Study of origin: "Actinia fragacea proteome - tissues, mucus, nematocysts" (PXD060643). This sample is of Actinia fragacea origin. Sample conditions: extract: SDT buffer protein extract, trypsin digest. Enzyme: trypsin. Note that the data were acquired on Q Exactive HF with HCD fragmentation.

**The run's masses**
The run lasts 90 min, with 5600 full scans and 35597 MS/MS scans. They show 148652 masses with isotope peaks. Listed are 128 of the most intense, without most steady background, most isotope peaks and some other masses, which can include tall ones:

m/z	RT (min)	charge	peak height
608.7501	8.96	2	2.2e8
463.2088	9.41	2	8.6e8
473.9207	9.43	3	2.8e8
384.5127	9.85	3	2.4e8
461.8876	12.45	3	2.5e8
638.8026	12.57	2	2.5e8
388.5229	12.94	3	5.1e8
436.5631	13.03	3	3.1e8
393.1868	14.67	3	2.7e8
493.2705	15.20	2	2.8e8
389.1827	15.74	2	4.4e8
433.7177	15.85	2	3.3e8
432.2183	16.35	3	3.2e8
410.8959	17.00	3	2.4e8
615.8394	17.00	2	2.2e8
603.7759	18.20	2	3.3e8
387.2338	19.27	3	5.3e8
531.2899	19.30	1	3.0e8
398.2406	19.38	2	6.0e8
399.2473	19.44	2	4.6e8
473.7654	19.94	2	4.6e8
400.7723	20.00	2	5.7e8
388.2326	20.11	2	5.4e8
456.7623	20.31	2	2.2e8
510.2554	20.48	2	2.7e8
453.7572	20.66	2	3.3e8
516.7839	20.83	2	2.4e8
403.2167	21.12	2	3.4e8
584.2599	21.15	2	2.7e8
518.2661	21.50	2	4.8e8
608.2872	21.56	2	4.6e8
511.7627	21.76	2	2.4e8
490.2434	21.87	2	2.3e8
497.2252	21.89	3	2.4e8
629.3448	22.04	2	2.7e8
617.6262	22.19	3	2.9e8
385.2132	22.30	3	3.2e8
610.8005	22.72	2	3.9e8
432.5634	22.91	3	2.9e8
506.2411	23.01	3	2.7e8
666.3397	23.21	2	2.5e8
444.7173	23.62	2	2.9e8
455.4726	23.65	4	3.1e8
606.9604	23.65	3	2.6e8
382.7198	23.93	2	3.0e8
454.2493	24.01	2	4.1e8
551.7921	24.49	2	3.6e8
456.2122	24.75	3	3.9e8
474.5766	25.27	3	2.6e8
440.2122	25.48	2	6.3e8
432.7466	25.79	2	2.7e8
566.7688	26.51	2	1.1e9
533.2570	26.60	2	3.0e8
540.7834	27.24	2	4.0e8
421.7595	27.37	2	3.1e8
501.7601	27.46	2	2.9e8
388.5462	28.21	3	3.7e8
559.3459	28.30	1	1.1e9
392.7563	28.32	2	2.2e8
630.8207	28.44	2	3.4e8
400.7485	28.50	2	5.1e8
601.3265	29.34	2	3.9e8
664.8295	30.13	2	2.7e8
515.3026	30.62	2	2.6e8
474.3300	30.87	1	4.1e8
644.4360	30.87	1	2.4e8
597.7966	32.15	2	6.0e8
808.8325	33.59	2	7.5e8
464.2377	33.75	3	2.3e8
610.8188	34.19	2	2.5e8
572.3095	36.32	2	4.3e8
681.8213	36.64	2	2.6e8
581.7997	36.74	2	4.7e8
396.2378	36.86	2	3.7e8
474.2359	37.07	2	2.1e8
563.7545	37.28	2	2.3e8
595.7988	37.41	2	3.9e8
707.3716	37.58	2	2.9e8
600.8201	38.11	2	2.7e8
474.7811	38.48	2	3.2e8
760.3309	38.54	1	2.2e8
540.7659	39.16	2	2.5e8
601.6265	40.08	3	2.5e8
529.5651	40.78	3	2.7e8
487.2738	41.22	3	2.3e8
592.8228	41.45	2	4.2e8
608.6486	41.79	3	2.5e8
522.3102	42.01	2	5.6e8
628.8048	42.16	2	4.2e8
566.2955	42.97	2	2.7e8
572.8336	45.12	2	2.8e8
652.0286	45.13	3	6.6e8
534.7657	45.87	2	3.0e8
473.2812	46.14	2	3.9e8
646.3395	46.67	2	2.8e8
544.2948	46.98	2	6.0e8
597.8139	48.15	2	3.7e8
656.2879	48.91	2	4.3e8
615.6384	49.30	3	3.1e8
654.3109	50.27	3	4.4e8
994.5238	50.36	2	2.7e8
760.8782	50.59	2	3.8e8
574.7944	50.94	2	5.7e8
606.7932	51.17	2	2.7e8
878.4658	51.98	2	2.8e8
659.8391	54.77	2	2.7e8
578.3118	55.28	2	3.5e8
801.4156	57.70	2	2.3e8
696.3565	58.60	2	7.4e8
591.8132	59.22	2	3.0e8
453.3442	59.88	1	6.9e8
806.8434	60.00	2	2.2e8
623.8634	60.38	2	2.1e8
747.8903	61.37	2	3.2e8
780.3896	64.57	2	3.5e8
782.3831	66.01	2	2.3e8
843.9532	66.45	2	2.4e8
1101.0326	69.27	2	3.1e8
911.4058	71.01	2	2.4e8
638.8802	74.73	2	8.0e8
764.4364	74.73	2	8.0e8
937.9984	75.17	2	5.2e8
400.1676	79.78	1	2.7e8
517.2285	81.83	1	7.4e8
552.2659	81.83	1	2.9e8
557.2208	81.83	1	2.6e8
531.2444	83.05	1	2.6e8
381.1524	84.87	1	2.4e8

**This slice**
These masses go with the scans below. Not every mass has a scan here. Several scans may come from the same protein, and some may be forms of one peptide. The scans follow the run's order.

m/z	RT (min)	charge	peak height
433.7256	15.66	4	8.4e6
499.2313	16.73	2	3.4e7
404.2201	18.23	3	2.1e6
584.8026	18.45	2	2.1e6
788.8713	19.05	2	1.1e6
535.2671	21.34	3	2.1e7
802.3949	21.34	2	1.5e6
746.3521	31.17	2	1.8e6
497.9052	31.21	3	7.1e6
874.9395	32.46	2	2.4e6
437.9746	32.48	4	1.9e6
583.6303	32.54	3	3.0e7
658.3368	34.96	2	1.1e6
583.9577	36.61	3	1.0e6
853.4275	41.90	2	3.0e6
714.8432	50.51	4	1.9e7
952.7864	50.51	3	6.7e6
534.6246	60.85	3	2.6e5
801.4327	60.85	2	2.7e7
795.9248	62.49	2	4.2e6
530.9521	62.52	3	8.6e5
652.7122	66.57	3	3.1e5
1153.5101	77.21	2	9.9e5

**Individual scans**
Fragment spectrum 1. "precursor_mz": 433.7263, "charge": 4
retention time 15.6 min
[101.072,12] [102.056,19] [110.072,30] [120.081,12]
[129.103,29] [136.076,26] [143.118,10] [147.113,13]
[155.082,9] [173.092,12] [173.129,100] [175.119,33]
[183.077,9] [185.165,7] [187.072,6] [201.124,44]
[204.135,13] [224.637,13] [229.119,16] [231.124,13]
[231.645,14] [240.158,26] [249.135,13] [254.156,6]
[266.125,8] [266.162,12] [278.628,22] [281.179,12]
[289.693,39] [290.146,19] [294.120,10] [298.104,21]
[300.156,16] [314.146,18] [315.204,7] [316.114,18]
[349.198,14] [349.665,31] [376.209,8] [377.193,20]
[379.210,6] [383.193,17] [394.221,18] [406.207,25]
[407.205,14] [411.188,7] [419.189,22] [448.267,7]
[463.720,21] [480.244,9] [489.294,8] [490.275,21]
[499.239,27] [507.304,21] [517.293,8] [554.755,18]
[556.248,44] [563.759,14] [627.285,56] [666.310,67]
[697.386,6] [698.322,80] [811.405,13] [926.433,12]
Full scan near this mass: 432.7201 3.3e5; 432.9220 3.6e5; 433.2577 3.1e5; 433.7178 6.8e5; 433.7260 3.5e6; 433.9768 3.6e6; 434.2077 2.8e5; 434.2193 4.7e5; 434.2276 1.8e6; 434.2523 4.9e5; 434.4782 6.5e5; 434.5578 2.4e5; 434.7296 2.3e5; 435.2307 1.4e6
Putative peptide: KHQLVEADIAAHEDR
Probability: 0.99
Other candidates: none close
From: Spectrin alpha chain, non-erythrocytic 1-like (LOC116308157, A0A6P8J9G7, Actinia tenebrosa)
Peak annotations: Q immonium = 101.07; E immonium = 102.06; H immonium = 110.07; y1 = 175.12; int. AD = 187.07; int. VE-CO = 201.12; int. VE = 229.12; b2-NH3 = 249.14; b4^2+ = 254.16; int. HQ = 266.13; b2 = 266.16; y4^2+ = 278.63; y2 = 290.15; int. EAD-H2O = 298.10; int. VEA = 300.16; y5^2+ = 314.15; int. EAD = 316.11; y6^2+ = 349.67; b3-H2O = 376.21; b3-NH3 = 377.19; int. HQL = 379.21; b3 = 394.22; y7^2+ = 406.21; y3 = 419.19; y8^2+ = 463.72; b4-H2O = 489.29; b4-NH3 = 490.28; y9^2+ = 499.24; b4 = 507.30; y10-H2O^2+ = 554.76; y4 = 556.25; y10^2+ = 563.76; y5 = 627.29; y6 = 698.32; y7 = 811.41; y8 = 926.43

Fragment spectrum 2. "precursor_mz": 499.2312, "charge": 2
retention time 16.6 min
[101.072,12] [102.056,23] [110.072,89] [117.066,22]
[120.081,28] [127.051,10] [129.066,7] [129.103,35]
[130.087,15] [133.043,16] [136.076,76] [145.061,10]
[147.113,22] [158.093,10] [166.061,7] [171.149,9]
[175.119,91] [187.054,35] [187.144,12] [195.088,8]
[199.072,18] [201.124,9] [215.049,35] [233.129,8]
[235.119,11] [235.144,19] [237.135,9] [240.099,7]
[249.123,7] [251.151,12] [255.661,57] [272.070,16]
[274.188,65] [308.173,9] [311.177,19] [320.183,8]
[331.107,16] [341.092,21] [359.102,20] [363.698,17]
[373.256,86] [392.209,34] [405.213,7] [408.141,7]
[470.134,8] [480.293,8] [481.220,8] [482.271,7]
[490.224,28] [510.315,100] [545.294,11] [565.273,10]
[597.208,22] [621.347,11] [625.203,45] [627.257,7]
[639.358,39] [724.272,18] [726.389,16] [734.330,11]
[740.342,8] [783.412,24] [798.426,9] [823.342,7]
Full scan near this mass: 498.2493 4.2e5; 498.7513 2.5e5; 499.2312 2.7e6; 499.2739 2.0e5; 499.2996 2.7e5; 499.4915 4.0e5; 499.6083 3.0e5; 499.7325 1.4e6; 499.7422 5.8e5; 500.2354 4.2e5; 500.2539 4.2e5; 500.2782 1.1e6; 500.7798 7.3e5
Putative peptide: C(+39.99)AGSEHVVR
Probability: 0.75
Other candidates: none close
From: Spectrin alpha chain, non-erythrocytic 1-like (LOC116308157, A0A6P8J9G7, Actinia tenebrosa), if the peptide is right
Peak annotations: int. AG-CO = 101.07; E immonium = 102.06; H immonium = 110.07; int. GS-CO = 117.07; int. GS-H2O = 127.05; int. AG = 129.07; int. GS = 145.06; y1-NH3 = 158.09; y1 = 175.12; a2 = 187.05; b2 = 215.05; int. HV = 237.14; y4^2+ = 255.66; b3 = 272.07; y2 = 274.19; y5-H2O^2+ = 311.18; y5^2+ = 320.18; a4 = 331.11; b4-H2O = 341.09; b4 = 359.10; y6^2+ = 363.70; y3 = 373.26; y7^2+ = 392.21; b5-H2O = 470.13; precursor-H2O^2+ = 490.22; y4 = 510.32; a6 = 597.21; y5-H2O = 621.35; b6 = 625.20; y5 = 639.36; b7 = 724.27; y6 = 726.39; y7 = 783.41; b8 = 823.34

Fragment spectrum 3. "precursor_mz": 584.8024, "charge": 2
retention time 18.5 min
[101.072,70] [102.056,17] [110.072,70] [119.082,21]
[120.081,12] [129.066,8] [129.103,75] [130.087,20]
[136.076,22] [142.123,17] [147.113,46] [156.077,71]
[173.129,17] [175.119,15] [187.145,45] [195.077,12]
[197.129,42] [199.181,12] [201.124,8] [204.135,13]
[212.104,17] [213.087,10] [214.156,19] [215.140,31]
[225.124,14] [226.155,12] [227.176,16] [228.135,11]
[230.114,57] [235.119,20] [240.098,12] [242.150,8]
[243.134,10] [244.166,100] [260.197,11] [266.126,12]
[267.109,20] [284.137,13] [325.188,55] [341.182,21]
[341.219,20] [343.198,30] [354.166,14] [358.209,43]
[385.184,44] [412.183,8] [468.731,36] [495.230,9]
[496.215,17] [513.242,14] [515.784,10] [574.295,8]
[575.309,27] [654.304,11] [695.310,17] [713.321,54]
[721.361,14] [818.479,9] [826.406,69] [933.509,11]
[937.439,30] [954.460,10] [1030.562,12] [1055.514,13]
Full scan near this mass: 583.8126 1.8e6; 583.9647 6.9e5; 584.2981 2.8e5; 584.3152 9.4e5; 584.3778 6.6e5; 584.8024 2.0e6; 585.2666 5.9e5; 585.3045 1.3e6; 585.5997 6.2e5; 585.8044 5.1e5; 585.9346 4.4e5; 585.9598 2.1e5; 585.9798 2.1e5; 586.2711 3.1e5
Putative peptide: ITQLEAQTQH
Probability: 0.99
Other candidates: none close
From: Spectrin alpha chain, non-erythrocytic 1-like (LOC116308157, A0A6P8J9G7, Actinia tenebrosa)
Peak annotations: Q immonium = 101.07; E immonium = 102.06; H immonium = 110.07; y1 = 156.08; a2 = 187.15; b2-H2O = 197.13; int. TQ-H2O = 212.10; int. QL-CO = 214.16; b2 = 215.14; int. LE-H2O = 225.12; int. TQ = 230.11; int. QL = 242.15; int. LE = 243.13; y2-H2O = 266.13; y2-NH3 = 267.11; y2 = 284.14; b3-H2O = 325.19; b3 = 343.20; y3 = 385.18; y8-H2O^2+ = 468.73; y4-H2O = 495.23; y4-NH3 = 496.22; y4 = 513.24; y6-H2O = 695.31; y6 = 713.32; y7 = 826.41; y8-NH3 = 937.44; y8 = 954.46; y9 = 1055.51

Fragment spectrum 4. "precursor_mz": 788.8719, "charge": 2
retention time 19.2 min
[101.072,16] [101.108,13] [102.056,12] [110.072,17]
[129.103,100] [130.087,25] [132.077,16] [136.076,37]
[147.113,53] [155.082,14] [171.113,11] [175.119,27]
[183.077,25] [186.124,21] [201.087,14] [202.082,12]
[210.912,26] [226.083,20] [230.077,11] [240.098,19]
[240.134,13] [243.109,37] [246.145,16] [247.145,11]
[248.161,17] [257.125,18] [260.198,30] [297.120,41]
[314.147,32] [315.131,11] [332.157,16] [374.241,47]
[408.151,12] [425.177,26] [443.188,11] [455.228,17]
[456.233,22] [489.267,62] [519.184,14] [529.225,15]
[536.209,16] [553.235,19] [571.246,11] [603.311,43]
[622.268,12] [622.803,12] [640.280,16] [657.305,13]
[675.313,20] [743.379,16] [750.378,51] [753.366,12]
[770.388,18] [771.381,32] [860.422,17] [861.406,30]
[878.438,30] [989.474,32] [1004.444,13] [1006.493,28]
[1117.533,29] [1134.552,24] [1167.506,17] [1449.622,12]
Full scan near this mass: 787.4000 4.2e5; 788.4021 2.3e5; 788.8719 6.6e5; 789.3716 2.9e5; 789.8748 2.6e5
Putative peptide: EANQQQQFNN(+0.98)NIK
Probability: 0.90
Other candidates: EANQQQQFNNN(+0.98)IK (confidence 0.05)
From: Spectrin alpha chain, non-erythrocytic 1-like (LOC116308157, A0A6P8J9G7, Actinia tenebrosa)
Peak annotations for the first candidate: Q immonium = 101.07; K immonium = 101.11; a1 = 102.06; y1-H2O = 129.10; y1-NH3 = 130.09; y1 = 147.11; b2-H2O = 183.08; b2 = 201.09; int. NN(+0.98)-CO = 202.08; int. NN(+0.98) = 230.08; int. NQ = 243.11; int. QQ = 257.13; y2 = 260.20; b3-H2O = 297.12; int. ANQ = 314.15; b3 = 315.13; y3 = 374.24; b4-H2O = 425.18; b4 = 443.19; y4 = 489.27; b5-H2O = 553.24; b5 = 571.25; y5 = 603.31; y6 = 750.38; y7-NH3 = 861.41; y7 = 878.44; y8-NH3 = 989.47; y8 = 1006.49; y9-NH3 = 1117.53; y9 = 1134.55

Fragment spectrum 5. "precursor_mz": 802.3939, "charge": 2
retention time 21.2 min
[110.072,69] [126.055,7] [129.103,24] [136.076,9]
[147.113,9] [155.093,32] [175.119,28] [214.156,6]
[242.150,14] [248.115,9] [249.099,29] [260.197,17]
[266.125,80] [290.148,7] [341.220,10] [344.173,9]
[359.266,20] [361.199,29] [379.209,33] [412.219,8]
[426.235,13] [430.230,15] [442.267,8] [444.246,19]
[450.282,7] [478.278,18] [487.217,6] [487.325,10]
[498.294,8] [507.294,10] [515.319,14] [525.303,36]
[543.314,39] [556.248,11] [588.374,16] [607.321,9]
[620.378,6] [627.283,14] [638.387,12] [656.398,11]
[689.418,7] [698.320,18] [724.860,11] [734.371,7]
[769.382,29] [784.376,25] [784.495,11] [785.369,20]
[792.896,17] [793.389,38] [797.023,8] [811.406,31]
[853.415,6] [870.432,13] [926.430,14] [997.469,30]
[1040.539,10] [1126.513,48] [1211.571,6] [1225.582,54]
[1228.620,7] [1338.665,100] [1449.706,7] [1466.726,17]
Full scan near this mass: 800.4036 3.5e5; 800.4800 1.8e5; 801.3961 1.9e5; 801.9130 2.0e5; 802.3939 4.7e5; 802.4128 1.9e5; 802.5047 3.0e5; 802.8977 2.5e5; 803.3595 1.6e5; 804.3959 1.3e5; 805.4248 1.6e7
Relative to scan 1, this peptide measures about 128.10 Da lighter. Shared peaks include scan 1's y1, y2, y4, y5, y6, y7 and y8. Moved by the same mass: scan 1's b3 to 266.13 (b2 here), b4 to 379.21 (b3 here).
Putative peptide: HQLVEADIAAHEDR
Probability: 0.99
Other candidates: none close
From: Spectrin alpha chain, non-erythrocytic 1-like (LOC116308157, A0A6P8J9G7, Actinia tenebrosa)
Peak annotations: H immonium = 110.07; y1 = 175.12; int. QL-CO = 214.16; int. QL = 242.15; b2-H2O = 248.12; b2-NH3 = 249.10; b2 = 266.13; y2 = 290.15; int. QLV = 341.22; b3-H2O = 361.20; b3 = 379.21; a4 = 450.28; b4 = 478.28; y4 = 556.25; b5 = 607.32; y5 = 627.28; y6 = 698.32; y13-H2O^2+ = 724.86; b7 = 793.39; y7 = 811.41; y8 = 926.43; y9 = 997.47; y10 = 1126.51; y11 = 1225.58; y12 = 1338.67; y13-NH3 = 1449.71; y13 = 1466.73

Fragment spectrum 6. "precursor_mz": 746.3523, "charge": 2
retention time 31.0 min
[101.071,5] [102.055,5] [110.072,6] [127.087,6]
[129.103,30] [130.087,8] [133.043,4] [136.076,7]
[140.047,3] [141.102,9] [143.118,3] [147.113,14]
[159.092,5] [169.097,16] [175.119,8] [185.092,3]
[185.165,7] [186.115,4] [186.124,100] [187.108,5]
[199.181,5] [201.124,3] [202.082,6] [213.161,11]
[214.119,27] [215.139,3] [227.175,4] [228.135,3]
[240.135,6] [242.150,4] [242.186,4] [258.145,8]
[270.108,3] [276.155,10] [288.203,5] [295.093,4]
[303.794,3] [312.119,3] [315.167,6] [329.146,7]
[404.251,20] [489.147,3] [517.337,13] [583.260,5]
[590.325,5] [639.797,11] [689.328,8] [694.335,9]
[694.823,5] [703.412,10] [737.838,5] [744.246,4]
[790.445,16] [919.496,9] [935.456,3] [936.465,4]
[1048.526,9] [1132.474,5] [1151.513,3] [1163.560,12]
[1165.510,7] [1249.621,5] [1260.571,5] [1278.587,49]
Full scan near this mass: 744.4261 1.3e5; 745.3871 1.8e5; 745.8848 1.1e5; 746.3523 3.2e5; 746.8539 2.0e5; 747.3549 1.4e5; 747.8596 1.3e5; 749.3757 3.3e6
Putative peptide: NVDDEESWIKEK
Probability: 0.99
Other candidates: none close
From: Spectrin alpha chain, non-erythrocytic 1-like (LOC116308157, A0A6P8J9G7, Actinia tenebrosa)
Peak annotations: E immonium = 102.06; y1-H2O = 129.10; y1-NH3 = 130.09; y1 = 147.11; W immonium = 159.09; a2 = 186.12; b2 = 214.12; int. IK = 242.19; y2-H2O = 258.15; y2 = 276.16; b3-NH3 = 312.12; b3 = 329.15; y3 = 404.25; int. DDEE = 489.15; y4 = 517.34; y10^2+ = 639.80; y11^2+ = 689.33; y5 = 703.41; precursor-NH3^2+ = 737.84; y6 = 790.45; y7 = 919.50; y8 = 1048.53; y9 = 1163.56; y10-H2O = 1260.57; y10 = 1278.59

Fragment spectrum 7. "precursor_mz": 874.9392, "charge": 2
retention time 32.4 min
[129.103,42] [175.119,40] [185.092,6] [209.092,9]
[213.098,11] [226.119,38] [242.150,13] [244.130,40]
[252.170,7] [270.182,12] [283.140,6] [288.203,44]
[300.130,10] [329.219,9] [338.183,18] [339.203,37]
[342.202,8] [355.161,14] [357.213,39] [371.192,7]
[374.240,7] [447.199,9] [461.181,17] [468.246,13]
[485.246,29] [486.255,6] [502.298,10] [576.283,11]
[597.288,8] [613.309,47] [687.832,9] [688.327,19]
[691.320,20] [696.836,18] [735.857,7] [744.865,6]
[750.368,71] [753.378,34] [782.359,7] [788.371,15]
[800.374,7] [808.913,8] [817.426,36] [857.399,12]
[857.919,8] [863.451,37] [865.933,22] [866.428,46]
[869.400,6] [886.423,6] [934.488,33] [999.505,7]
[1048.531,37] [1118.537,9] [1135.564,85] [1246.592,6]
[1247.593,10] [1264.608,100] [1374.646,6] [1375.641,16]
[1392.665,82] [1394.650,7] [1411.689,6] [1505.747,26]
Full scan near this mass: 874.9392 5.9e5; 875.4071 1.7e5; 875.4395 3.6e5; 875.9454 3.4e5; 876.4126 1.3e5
Putative peptide: DKLQESNALHQFYR
Probability: 0.99
Other candidates: none close
From: Spectrin alpha chain, non-erythrocytic 1-like (LOC116308157, A0A6P8J9G7, Actinia tenebrosa)
Peak annotations: y1 = 175.12; b2-H2O = 226.12; int. LQ = 242.15; b2 = 244.13; a3 = 329.22; y2 = 338.18; b3-H2O = 339.20; b3 = 357.21; int. LQE = 371.19; b4-NH3 = 468.25; y3 = 485.25; b5-NH3 = 597.29; y4 = 613.31; y11-H2O^2+ = 687.83; y11-NH3^2+ = 688.33; y11^2+ = 696.84; y12-NH3^2+ = 744.87; y5 = 750.37; y12^2+ = 753.38; y13-NH3^2+ = 808.91; y13^2+ = 817.43; y6 = 863.45; precursor-H2O^2+ = 865.93; precursor-NH3^2+ = 866.43; b8-NH3 = 869.40; b8 = 886.42; y7 = 934.49; b9 = 999.51; y8 = 1048.53; y9 = 1135.56; y10-H2O = 1246.59; b11-NH3 = 1247.59; y11-H2O = 1374.65; y11-NH3 = 1375.64; y11 = 1392.67; b12 = 1411.69; y12 = 1505.75

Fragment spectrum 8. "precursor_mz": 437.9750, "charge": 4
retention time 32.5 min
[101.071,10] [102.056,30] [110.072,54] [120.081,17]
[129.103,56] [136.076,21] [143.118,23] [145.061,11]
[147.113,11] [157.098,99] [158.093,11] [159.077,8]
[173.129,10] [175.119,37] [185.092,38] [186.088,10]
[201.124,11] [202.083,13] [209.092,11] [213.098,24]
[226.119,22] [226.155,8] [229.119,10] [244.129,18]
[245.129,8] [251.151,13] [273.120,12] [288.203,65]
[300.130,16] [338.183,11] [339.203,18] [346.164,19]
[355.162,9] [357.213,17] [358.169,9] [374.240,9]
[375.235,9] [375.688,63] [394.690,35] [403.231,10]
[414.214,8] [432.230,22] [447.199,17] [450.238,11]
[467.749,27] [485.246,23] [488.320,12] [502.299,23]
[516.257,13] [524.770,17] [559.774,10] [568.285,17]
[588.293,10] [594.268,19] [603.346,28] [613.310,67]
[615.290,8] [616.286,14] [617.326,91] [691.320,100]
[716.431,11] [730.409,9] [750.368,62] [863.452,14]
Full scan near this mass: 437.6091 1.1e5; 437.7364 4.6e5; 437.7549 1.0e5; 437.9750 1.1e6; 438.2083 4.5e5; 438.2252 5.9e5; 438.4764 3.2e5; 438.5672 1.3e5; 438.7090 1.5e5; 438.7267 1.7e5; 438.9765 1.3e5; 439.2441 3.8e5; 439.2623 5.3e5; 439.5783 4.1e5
The same neutral mass as scan 7, at another charge and at about the same time. Recurring here: that scan's b2, b3, y1, y2, y3, y4, y5 and y6.
Putative peptide: DKLQESNALHQFYR
Probability: 0.99
Other candidates: none close
From: Spectrin alpha chain, non-erythrocytic 1-like (LOC116308157, A0A6P8J9G7, Actinia tenebrosa)
Peak annotations: Q immonium = 101.07; E immonium = 102.06; H immonium = 110.07; F immonium = 120.08; Y immonium = 136.08; y1-NH3 = 158.09; y1 = 175.12; b2-H2O = 226.12; b2 = 244.13; int. SNA = 273.12; y2 = 338.18; b3-H2O = 339.20; b3 = 357.21; y5^2+ = 375.69; y6^2+ = 432.23; y7^2+ = 467.75; y3 = 485.25; y8-NH3^2+ = 516.26; y8^2+ = 524.77; y9^2+ = 568.29; y4 = 613.31; y5 = 750.37; y6 = 863.45

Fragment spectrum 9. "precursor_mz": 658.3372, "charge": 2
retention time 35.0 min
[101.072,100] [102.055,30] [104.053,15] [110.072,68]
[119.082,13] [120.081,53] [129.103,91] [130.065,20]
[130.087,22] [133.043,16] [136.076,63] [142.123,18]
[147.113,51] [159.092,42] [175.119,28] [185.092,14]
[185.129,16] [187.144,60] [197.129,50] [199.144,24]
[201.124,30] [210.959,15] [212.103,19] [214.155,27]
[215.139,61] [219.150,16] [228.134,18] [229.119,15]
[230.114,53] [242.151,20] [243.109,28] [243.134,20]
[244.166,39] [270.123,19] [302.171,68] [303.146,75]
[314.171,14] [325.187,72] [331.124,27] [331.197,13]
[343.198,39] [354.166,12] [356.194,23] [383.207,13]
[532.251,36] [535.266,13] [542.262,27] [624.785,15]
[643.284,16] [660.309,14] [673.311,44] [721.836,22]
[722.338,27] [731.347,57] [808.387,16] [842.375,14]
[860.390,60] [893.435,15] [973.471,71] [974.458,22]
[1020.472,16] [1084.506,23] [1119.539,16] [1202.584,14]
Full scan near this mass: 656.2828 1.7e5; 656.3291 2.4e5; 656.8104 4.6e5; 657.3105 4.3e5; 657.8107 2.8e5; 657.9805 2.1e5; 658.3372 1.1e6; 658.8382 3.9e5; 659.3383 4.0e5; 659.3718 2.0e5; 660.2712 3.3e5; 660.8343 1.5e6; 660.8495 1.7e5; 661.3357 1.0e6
Against scan 3, this peptide measures about 147.07 Da heavier. The peaks in common include that scan's b2 and b3. Shifted by that mass: that scan's y1 to 303.15 (y2 here), y3 to 532.25 (y4 here), y4 to 660.31 (y5 here), y6 to 860.39 (y7 here), y7 to 973.47 (y8 here).
Putative peptide: ITQLEAQTQHF
Probability: 0.99
Other candidates: none close
From: Spectrin alpha chain, non-erythrocytic 1-like (LOC116308157, A0A6P8J9G7, Actinia tenebrosa)
Peak annotations: Q immonium = 101.07; E immonium = 102.06; H immonium = 110.07; F immonium = 120.08; a2 = 187.14; b2-H2O = 197.13; b2 = 215.14; y2 = 303.15; int. LEA = 314.17; b3-H2O = 325.19; b3 = 343.20; y4 = 532.25; y9-H2O^2+ = 542.26; y5-NH3 = 643.28; y5 = 660.31; y6 = 731.35; y7-H2O = 842.38; y7 = 860.39; y8 = 973.47; y9-NH3 = 1084.51; y10 = 1202.58

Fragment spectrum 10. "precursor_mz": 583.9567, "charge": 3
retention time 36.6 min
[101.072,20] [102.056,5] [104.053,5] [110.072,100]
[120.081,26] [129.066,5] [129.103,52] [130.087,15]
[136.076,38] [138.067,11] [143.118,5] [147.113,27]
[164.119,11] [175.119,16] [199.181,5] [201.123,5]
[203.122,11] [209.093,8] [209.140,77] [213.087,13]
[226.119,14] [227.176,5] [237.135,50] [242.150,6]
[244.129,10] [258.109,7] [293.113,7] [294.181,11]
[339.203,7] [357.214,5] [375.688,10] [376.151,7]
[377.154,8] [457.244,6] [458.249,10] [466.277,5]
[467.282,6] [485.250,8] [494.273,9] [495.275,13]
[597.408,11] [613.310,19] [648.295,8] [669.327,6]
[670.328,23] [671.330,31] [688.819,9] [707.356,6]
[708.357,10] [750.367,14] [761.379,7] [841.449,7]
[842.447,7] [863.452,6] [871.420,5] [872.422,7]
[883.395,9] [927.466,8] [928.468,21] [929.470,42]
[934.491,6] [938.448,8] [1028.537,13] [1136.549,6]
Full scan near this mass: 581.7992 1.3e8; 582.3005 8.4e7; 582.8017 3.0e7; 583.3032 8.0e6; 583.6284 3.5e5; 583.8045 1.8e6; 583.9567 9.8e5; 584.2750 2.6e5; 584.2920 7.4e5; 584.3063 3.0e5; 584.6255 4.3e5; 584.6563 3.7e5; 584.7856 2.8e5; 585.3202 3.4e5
Compared with scan 8, the neutral mass is about 0.98 Da heavier. The peaks in common include scan 8's b2, b3, y1, y3, y4, y5, y5^2+ and y6.
Putative peptide: DKLQESN(+0.98)ALHQFYR
Probability: 0.90
Other candidates: none close
From: Spectrin alpha chain, non-erythrocytic 1-like (LOC116308157, A0A6P8J9G7, Actinia tenebrosa)
Peak annotations: Q immonium = 101.07; E immonium = 102.06; H immonium = 110.07; F immonium = 120.08; Y immonium = 136.08; y1 = 175.12; b2-H2O = 226.12; b2 = 244.13; b3-H2O = 339.20; b3 = 357.21; y5^2+ = 375.69; y3 = 485.25; y4 = 613.31; y11-NH3^2+ = 688.82; y5 = 750.37; y6 = 863.45; y7 = 934.49; y9 = 1136.55

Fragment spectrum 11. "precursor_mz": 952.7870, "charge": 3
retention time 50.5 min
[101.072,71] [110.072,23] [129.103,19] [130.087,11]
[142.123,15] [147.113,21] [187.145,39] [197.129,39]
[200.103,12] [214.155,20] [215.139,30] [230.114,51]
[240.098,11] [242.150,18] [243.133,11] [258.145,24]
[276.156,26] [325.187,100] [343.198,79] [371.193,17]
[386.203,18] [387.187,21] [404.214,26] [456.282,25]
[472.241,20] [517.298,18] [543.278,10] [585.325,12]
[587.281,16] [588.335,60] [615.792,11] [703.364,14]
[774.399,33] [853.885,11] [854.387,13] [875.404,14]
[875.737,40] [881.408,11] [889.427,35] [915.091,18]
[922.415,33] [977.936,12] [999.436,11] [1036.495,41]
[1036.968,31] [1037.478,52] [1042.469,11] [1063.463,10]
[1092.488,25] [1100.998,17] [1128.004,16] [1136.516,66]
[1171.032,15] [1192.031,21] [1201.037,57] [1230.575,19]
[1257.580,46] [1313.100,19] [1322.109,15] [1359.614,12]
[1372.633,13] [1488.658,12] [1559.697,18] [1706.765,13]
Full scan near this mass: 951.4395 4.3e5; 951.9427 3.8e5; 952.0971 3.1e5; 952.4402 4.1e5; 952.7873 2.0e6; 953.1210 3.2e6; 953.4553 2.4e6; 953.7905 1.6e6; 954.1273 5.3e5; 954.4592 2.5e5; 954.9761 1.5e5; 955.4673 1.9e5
Putative peptide: ITQLEAQTQHFAEEGHFDADALQEK
Probability: 0.99
Other candidates: none close
From: Spectrin alpha chain, non-erythrocytic 1-like (LOC116308157, A0A6P8J9G7, Actinia tenebrosa)
Peak annotations: Q immonium = 101.07; H immonium = 110.07; y1-H2O = 129.10; y1-NH3 = 130.09; y1 = 147.11; a2 = 187.15; b2-H2O = 197.13; int. AQ = 200.10; int. QL-CO = 214.16; b2 = 215.14; int. TQ = 230.11; int. QL = 242.15; int. LE = 243.13; y2-H2O = 258.15; y2 = 276.16; b3-H2O = 325.19; b3 = 343.20; int. QLE = 371.19; y3-H2O = 386.20; y3-NH3 = 387.19; y3 = 404.21; b4 = 456.28; int. TQLE = 472.24; y4 = 517.30; b5 = 585.33; y10^2+ = 587.28; y5 = 588.34; y11^2+ = 615.79; y6 = 703.36; y7 = 774.40; y15^2+ = 853.89; y15^2+ 13C = 854.39; y23^3+ = 881.41; y8 = 889.43; y24^3+ = 915.09; y16^2+ = 922.42; y17-NH3^2+ = 977.94; y9 = 1036.50; y18^2+ = 1036.97; y18^2+ 13C = 1037.48; y19-NH3^2+ = 1092.49; y19^2+ = 1101.00; y20-NH3^2+ = 1128.00; y20^2+ = 1136.52; y21-H2O^2+ = 1192.03; y21^2+ = 1201.04; y11 = 1230.58; y22^2+ = 1257.58; y23-NH3^2+ = 1313.10; y12 = 1359.61; y13 = 1488.66; y14 = 1559.70; y15 = 1706.77

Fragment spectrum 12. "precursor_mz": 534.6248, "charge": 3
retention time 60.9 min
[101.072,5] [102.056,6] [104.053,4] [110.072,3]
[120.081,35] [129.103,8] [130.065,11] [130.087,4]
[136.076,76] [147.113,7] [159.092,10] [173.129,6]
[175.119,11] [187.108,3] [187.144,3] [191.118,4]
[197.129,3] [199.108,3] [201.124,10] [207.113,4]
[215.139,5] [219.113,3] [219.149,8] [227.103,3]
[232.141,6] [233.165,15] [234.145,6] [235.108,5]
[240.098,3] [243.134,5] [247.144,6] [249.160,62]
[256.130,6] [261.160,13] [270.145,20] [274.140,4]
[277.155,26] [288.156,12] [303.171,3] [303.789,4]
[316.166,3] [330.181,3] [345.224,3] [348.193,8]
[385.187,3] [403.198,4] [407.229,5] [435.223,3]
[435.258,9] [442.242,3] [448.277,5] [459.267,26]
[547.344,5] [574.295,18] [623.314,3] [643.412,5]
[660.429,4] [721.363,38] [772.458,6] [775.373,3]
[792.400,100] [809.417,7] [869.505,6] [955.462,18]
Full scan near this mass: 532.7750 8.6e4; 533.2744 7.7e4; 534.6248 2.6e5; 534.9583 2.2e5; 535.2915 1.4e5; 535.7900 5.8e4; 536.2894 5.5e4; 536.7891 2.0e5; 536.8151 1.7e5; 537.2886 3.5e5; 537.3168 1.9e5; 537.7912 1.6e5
Putative peptide: LEQQWEQLVTISK
Probability: 0.90
Other candidates: none close
From: Spectrin alpha chain, non-erythrocytic 1-like (LOC116308157, A0A6P8J9G7, Actinia tenebrosa)
Peak annotations: Q immonium = 101.07; E immonium = 102.06; y1-H2O = 129.10; y1-NH3 = 130.09; y1 = 147.11; W immonium = 159.09; a2 = 215.14; y2 = 234.15; b2 = 243.13; y4 = 448.28; y8^2+ = 459.27; y5 = 547.34; y6 = 660.43

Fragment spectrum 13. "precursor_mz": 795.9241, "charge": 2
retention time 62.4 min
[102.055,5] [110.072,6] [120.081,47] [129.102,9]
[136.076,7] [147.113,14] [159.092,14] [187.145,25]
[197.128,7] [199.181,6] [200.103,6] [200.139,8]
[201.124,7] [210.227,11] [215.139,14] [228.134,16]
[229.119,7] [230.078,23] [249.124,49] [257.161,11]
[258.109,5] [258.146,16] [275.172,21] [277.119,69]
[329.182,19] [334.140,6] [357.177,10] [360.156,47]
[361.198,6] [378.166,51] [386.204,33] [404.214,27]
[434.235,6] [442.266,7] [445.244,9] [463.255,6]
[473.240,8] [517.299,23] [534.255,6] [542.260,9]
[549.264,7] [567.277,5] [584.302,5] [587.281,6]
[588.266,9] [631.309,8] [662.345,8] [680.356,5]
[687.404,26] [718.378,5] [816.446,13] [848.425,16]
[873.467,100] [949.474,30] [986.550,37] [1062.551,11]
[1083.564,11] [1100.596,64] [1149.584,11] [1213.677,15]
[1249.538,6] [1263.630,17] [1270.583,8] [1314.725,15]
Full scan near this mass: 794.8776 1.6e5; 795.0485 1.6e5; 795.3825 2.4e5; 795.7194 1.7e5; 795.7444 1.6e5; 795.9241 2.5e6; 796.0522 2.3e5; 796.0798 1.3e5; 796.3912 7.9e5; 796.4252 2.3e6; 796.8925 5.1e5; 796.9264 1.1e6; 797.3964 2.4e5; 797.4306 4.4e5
Putative peptide: FETINLGEGLIEQK
Probability: 0.99
Other candidates: none close
From: Spectrin alpha chain, non-erythrocytic 1-like (LOC116308157, A0A6P8J9G7, Actinia tenebrosa)
Peak annotations: E immonium = 102.06; F immonium = 120.08; y1-H2O = 129.10; y1 = 147.11; int. TI-CO = 187.15; int. TI-H2O = 197.13; int. IN-CO = 200.14; int. TI = 215.14; int. IN = 228.13; a2 = 249.12; y2-H2O = 257.16; int. EQ = 258.11; y2-NH3 = 258.15; y2 = 275.17; b2 = 277.12; int. TIN = 329.18; int. LGEG = 357.18; b3-H2O = 360.16; b3 = 378.17; y3-H2O = 386.20; y3 = 404.21; int. TINL = 442.27; b4-H2O = 473.24; y4 = 517.30; b5-H2O = 587.28; b5-NH3 = 588.27; y6 = 687.40; b6 = 718.38; y7 = 816.45; y8 = 873.47; y9 = 986.55; y10-NH3 = 1083.56; y10 = 1100.60; y11 = 1213.68; y12 = 1314.73

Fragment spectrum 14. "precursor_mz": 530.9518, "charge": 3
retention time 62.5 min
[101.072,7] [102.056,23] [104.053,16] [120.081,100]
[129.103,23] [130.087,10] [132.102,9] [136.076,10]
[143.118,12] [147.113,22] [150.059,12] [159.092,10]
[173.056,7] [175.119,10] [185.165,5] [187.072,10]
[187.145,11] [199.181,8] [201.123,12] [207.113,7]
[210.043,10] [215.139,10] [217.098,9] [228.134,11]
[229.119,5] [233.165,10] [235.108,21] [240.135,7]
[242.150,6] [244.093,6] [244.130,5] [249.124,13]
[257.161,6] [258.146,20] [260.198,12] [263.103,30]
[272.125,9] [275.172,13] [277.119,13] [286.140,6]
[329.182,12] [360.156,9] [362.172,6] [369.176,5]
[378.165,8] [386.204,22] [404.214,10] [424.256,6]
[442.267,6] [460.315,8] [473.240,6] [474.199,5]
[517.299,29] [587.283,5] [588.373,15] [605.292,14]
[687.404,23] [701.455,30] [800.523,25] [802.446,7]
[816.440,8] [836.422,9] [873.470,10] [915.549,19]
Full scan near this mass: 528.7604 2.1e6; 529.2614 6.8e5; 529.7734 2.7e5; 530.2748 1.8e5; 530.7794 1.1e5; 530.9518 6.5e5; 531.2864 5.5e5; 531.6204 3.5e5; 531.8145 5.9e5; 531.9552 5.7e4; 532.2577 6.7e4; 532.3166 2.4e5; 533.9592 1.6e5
Same neutral mass as scan 13, in a different charge state and at about the same time. The peaks in common include scan 13's b3, y1, y2, y3, y4, y6, y7 and y8.
Putative peptide: FETINLGEGLIEQK
Probability: 0.99
Other candidates: none close
From: Spectrin alpha chain, non-erythrocytic 1-like (LOC116308157, A0A6P8J9G7, Actinia tenebrosa)
Peak annotations: Q immonium = 101.07; E immonium = 102.06; F immonium = 120.08; y1-H2O = 129.10; y1-NH3 = 130.09; y1 = 147.11; int. GEG = 244.09; a2 = 249.12; y2-H2O = 257.16; y2-NH3 = 258.15; y2 = 275.17; b2 = 277.12; int. TIN = 329.18; b3-H2O = 360.16; b3 = 378.17; y3-H2O = 386.20; y3 = 404.21; int. TINL = 442.27; b4-H2O = 473.24; y4 = 517.30; b5-H2O = 587.28; b5 = 605.29; y6 = 687.40; y7 = 816.44; y8 = 873.47

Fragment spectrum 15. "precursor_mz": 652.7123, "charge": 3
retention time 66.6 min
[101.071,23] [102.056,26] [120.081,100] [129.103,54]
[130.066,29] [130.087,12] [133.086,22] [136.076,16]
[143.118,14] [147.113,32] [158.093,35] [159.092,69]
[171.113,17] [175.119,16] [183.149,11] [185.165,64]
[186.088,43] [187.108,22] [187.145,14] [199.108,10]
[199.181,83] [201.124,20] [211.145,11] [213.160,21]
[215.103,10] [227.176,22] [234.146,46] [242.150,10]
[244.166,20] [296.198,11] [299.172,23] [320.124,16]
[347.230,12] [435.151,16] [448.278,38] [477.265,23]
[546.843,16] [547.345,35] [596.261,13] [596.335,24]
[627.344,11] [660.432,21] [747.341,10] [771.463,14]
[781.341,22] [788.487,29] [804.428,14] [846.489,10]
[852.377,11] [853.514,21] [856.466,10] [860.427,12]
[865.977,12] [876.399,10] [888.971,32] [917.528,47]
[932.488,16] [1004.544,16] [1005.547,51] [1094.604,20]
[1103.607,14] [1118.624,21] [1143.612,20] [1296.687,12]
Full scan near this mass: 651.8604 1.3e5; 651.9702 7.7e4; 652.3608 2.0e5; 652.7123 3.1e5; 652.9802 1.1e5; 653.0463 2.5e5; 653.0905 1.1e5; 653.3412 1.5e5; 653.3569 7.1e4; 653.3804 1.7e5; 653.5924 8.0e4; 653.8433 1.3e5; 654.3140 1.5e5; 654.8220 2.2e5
Against scan 12, the neutral mass is about 354.26 Da heavier. Shared peaks include scan 12's y1, y2, y4, y5 and y6.
Putative peptide: IIKLEQQWEQLVTISK
Probability: 0.99
Other candidates: none close
From: Spectrin alpha chain, non-erythrocytic 1-like (LOC116308157, A0A6P8J9G7, Actinia tenebrosa)
Peak annotations: Q immonium = 101.07; E immonium = 102.06; y1-H2O = 129.10; y1-NH3 = 130.09; y1 = 147.11; W immonium = 159.09; a2 = 199.18; b2 = 227.18; y2 = 234.15; y3 = 347.23; y4 = 448.28; y5 = 547.35; y6 = 660.43; y7-NH3 = 771.46; y7 = 788.49; b7 = 853.51; y14-H2O^2+ = 856.47; y8 = 917.53; y9 = 1103.61; b10 = 1296.69

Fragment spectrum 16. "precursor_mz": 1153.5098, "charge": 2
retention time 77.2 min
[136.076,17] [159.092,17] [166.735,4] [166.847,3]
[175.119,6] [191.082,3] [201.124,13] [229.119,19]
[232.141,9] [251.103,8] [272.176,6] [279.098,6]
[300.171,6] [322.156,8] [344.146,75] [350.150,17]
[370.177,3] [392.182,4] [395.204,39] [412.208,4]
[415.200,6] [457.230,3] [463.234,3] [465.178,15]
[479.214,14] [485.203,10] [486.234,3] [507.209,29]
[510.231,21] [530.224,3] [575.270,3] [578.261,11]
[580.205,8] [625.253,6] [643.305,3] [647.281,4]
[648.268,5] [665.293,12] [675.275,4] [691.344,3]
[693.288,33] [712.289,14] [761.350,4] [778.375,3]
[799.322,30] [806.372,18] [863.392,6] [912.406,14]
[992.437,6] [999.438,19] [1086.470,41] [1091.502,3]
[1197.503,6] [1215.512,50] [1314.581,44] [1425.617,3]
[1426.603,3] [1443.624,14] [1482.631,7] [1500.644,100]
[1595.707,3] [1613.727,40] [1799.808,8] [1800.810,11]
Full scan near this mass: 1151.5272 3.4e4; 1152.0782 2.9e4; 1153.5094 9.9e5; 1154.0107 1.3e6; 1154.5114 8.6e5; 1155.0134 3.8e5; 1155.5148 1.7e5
Putative peptide: DLDYWLGEVESSLSSDDYGR
Probability: 0.99
Other candidates: none close
From: Spectrin alpha chain, non-erythrocytic 1-like (LOC116308157, A0A6P8J9G7, Actinia tenebrosa)
Peak annotations: Y immonium = 136.08; W immonium = 159.09; y1 = 175.12; a2 = 201.12; b2 = 229.12; y2 = 232.14; int. DY-CO = 251.10; int. WL-CO = 272.18; int. DY = 279.10; int. WL = 300.17; int. YW-CO = 322.16; b3 = 344.15; int. YW = 350.15; int. LDY = 392.18; y3 = 395.20; int. YWL = 463.23; int. DYW = 465.18; a4 = 479.21; int. WLGE = 486.23; b4 = 507.21; y4 = 510.23; int. LDYW = 578.26; y5 = 625.25; a5 = 665.29; b5-H2O = 675.28; b5 = 693.29; y6 = 712.29; a6 = 778.38; y7 = 799.32; b6 = 806.37; b7 = 863.39; y8 = 912.41; b8 = 992.44; y9 = 999.44; y10 = 1086.47; b9 = 1091.50; y11-H2O = 1197.50; y11 = 1215.51; y12 = 1314.58; y13-H2O = 1425.62; y13-NH3 = 1426.60; y13 = 1443.62; y14-H2O = 1482.63; y14 = 1500.64; y15-H2O = 1595.71; y15 = 1613.73; y16 = 1799.81; y16 13C = 1800.81

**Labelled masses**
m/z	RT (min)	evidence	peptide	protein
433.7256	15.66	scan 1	KHQLVEADIAAHEDR	Spectrin alpha chain, non-erythrocytic 1-like (A0A6P8J9G7)
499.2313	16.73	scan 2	C(+39.99)AGSEHVVR (uncertain)	Spectrin alpha chain, non-erythrocytic 1-like (A0A6P8J9G7), if the peptide is right
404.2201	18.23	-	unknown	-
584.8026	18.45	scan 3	ITQLEAQTQH	Spectrin alpha chain, non-erythrocytic 1-like (A0A6P8J9G7)
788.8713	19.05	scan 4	EANQQQQFNN(+0.98)NIK (site uncertain)	Spectrin alpha chain, non-erythrocytic 1-like (A0A6P8J9G7)
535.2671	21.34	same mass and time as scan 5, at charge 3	HQLVEADIAAHEDR	Spectrin alpha chain, non-erythrocytic 1-like (A0A6P8J9G7)
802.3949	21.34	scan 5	HQLVEADIAAHEDR	Spectrin alpha chain, non-erythrocytic 1-like (A0A6P8J9G7)
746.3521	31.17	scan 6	NVDDEESWIKEK	Spectrin alpha chain, non-erythrocytic 1-like (A0A6P8J9G7)
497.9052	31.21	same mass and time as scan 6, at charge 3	NVDDEESWIKEK	Spectrin alpha chain, non-erythrocytic 1-like (A0A6P8J9G7)
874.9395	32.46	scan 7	DKLQESNALHQFYR	Spectrin alpha chain, non-erythrocytic 1-like (A0A6P8J9G7)
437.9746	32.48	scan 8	DKLQESNALHQFYR	Spectrin alpha chain, non-erythrocytic 1-like (A0A6P8J9G7)
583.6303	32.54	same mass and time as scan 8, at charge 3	DKLQESNALHQFYR	Spectrin alpha chain, non-erythrocytic 1-like (A0A6P8J9G7)
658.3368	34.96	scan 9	ITQLEAQTQHF	Spectrin alpha chain, non-erythrocytic 1-like (A0A6P8J9G7)
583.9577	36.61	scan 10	DKLQESN(+0.98)ALHQFYR	Spectrin alpha chain, non-erythrocytic 1-like (A0A6P8J9G7)
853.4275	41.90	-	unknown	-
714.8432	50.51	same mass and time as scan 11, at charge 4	ITQLEAQTQHFAEEGHFDADALQEK	Spectrin alpha chain, non-erythrocytic 1-like (A0A6P8J9G7)
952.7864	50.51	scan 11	ITQLEAQTQHFAEEGHFDADALQEK	Spectrin alpha chain, non-erythrocytic 1-like (A0A6P8J9G7)
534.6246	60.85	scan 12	LEQQWEQLVTISK	Spectrin alpha chain, non-erythrocytic 1-like (A0A6P8J9G7)
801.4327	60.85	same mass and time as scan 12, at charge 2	LEQQWEQLVTISK	Spectrin alpha chain, non-erythrocytic 1-like (A0A6P8J9G7)
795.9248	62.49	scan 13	FETINLGEGLIEQK	Spectrin alpha chain, non-erythrocytic 1-like (A0A6P8J9G7)
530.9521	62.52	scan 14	FETINLGEGLIEQK	Spectrin alpha chain, non-erythrocytic 1-like (A0A6P8J9G7)
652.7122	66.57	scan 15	IIKLEQQWEQLVTISK	Spectrin alpha chain, non-erythrocytic 1-like (A0A6P8J9G7)
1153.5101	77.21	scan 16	DLDYWLGEVESSLSSDDYGR	Spectrin alpha chain, non-erythrocytic 1-like (A0A6P8J9G7)

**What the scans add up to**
- Scans 1, 3, 4, 5, 6, 7, 8, 9, 10, 11, 12, 13, 14, 15 and 16: 12 peptides of Spectrin alpha chain, non-erythrocytic 1-like (LOC116308157, A0A6P8J9G7, Actinia tenebrosa). These scans cover residues 1553-1566, 1579-1594, 1602-1634, 1645-1684 and 1704-1729 of its 2414 residues. Scan 2 may belong here too.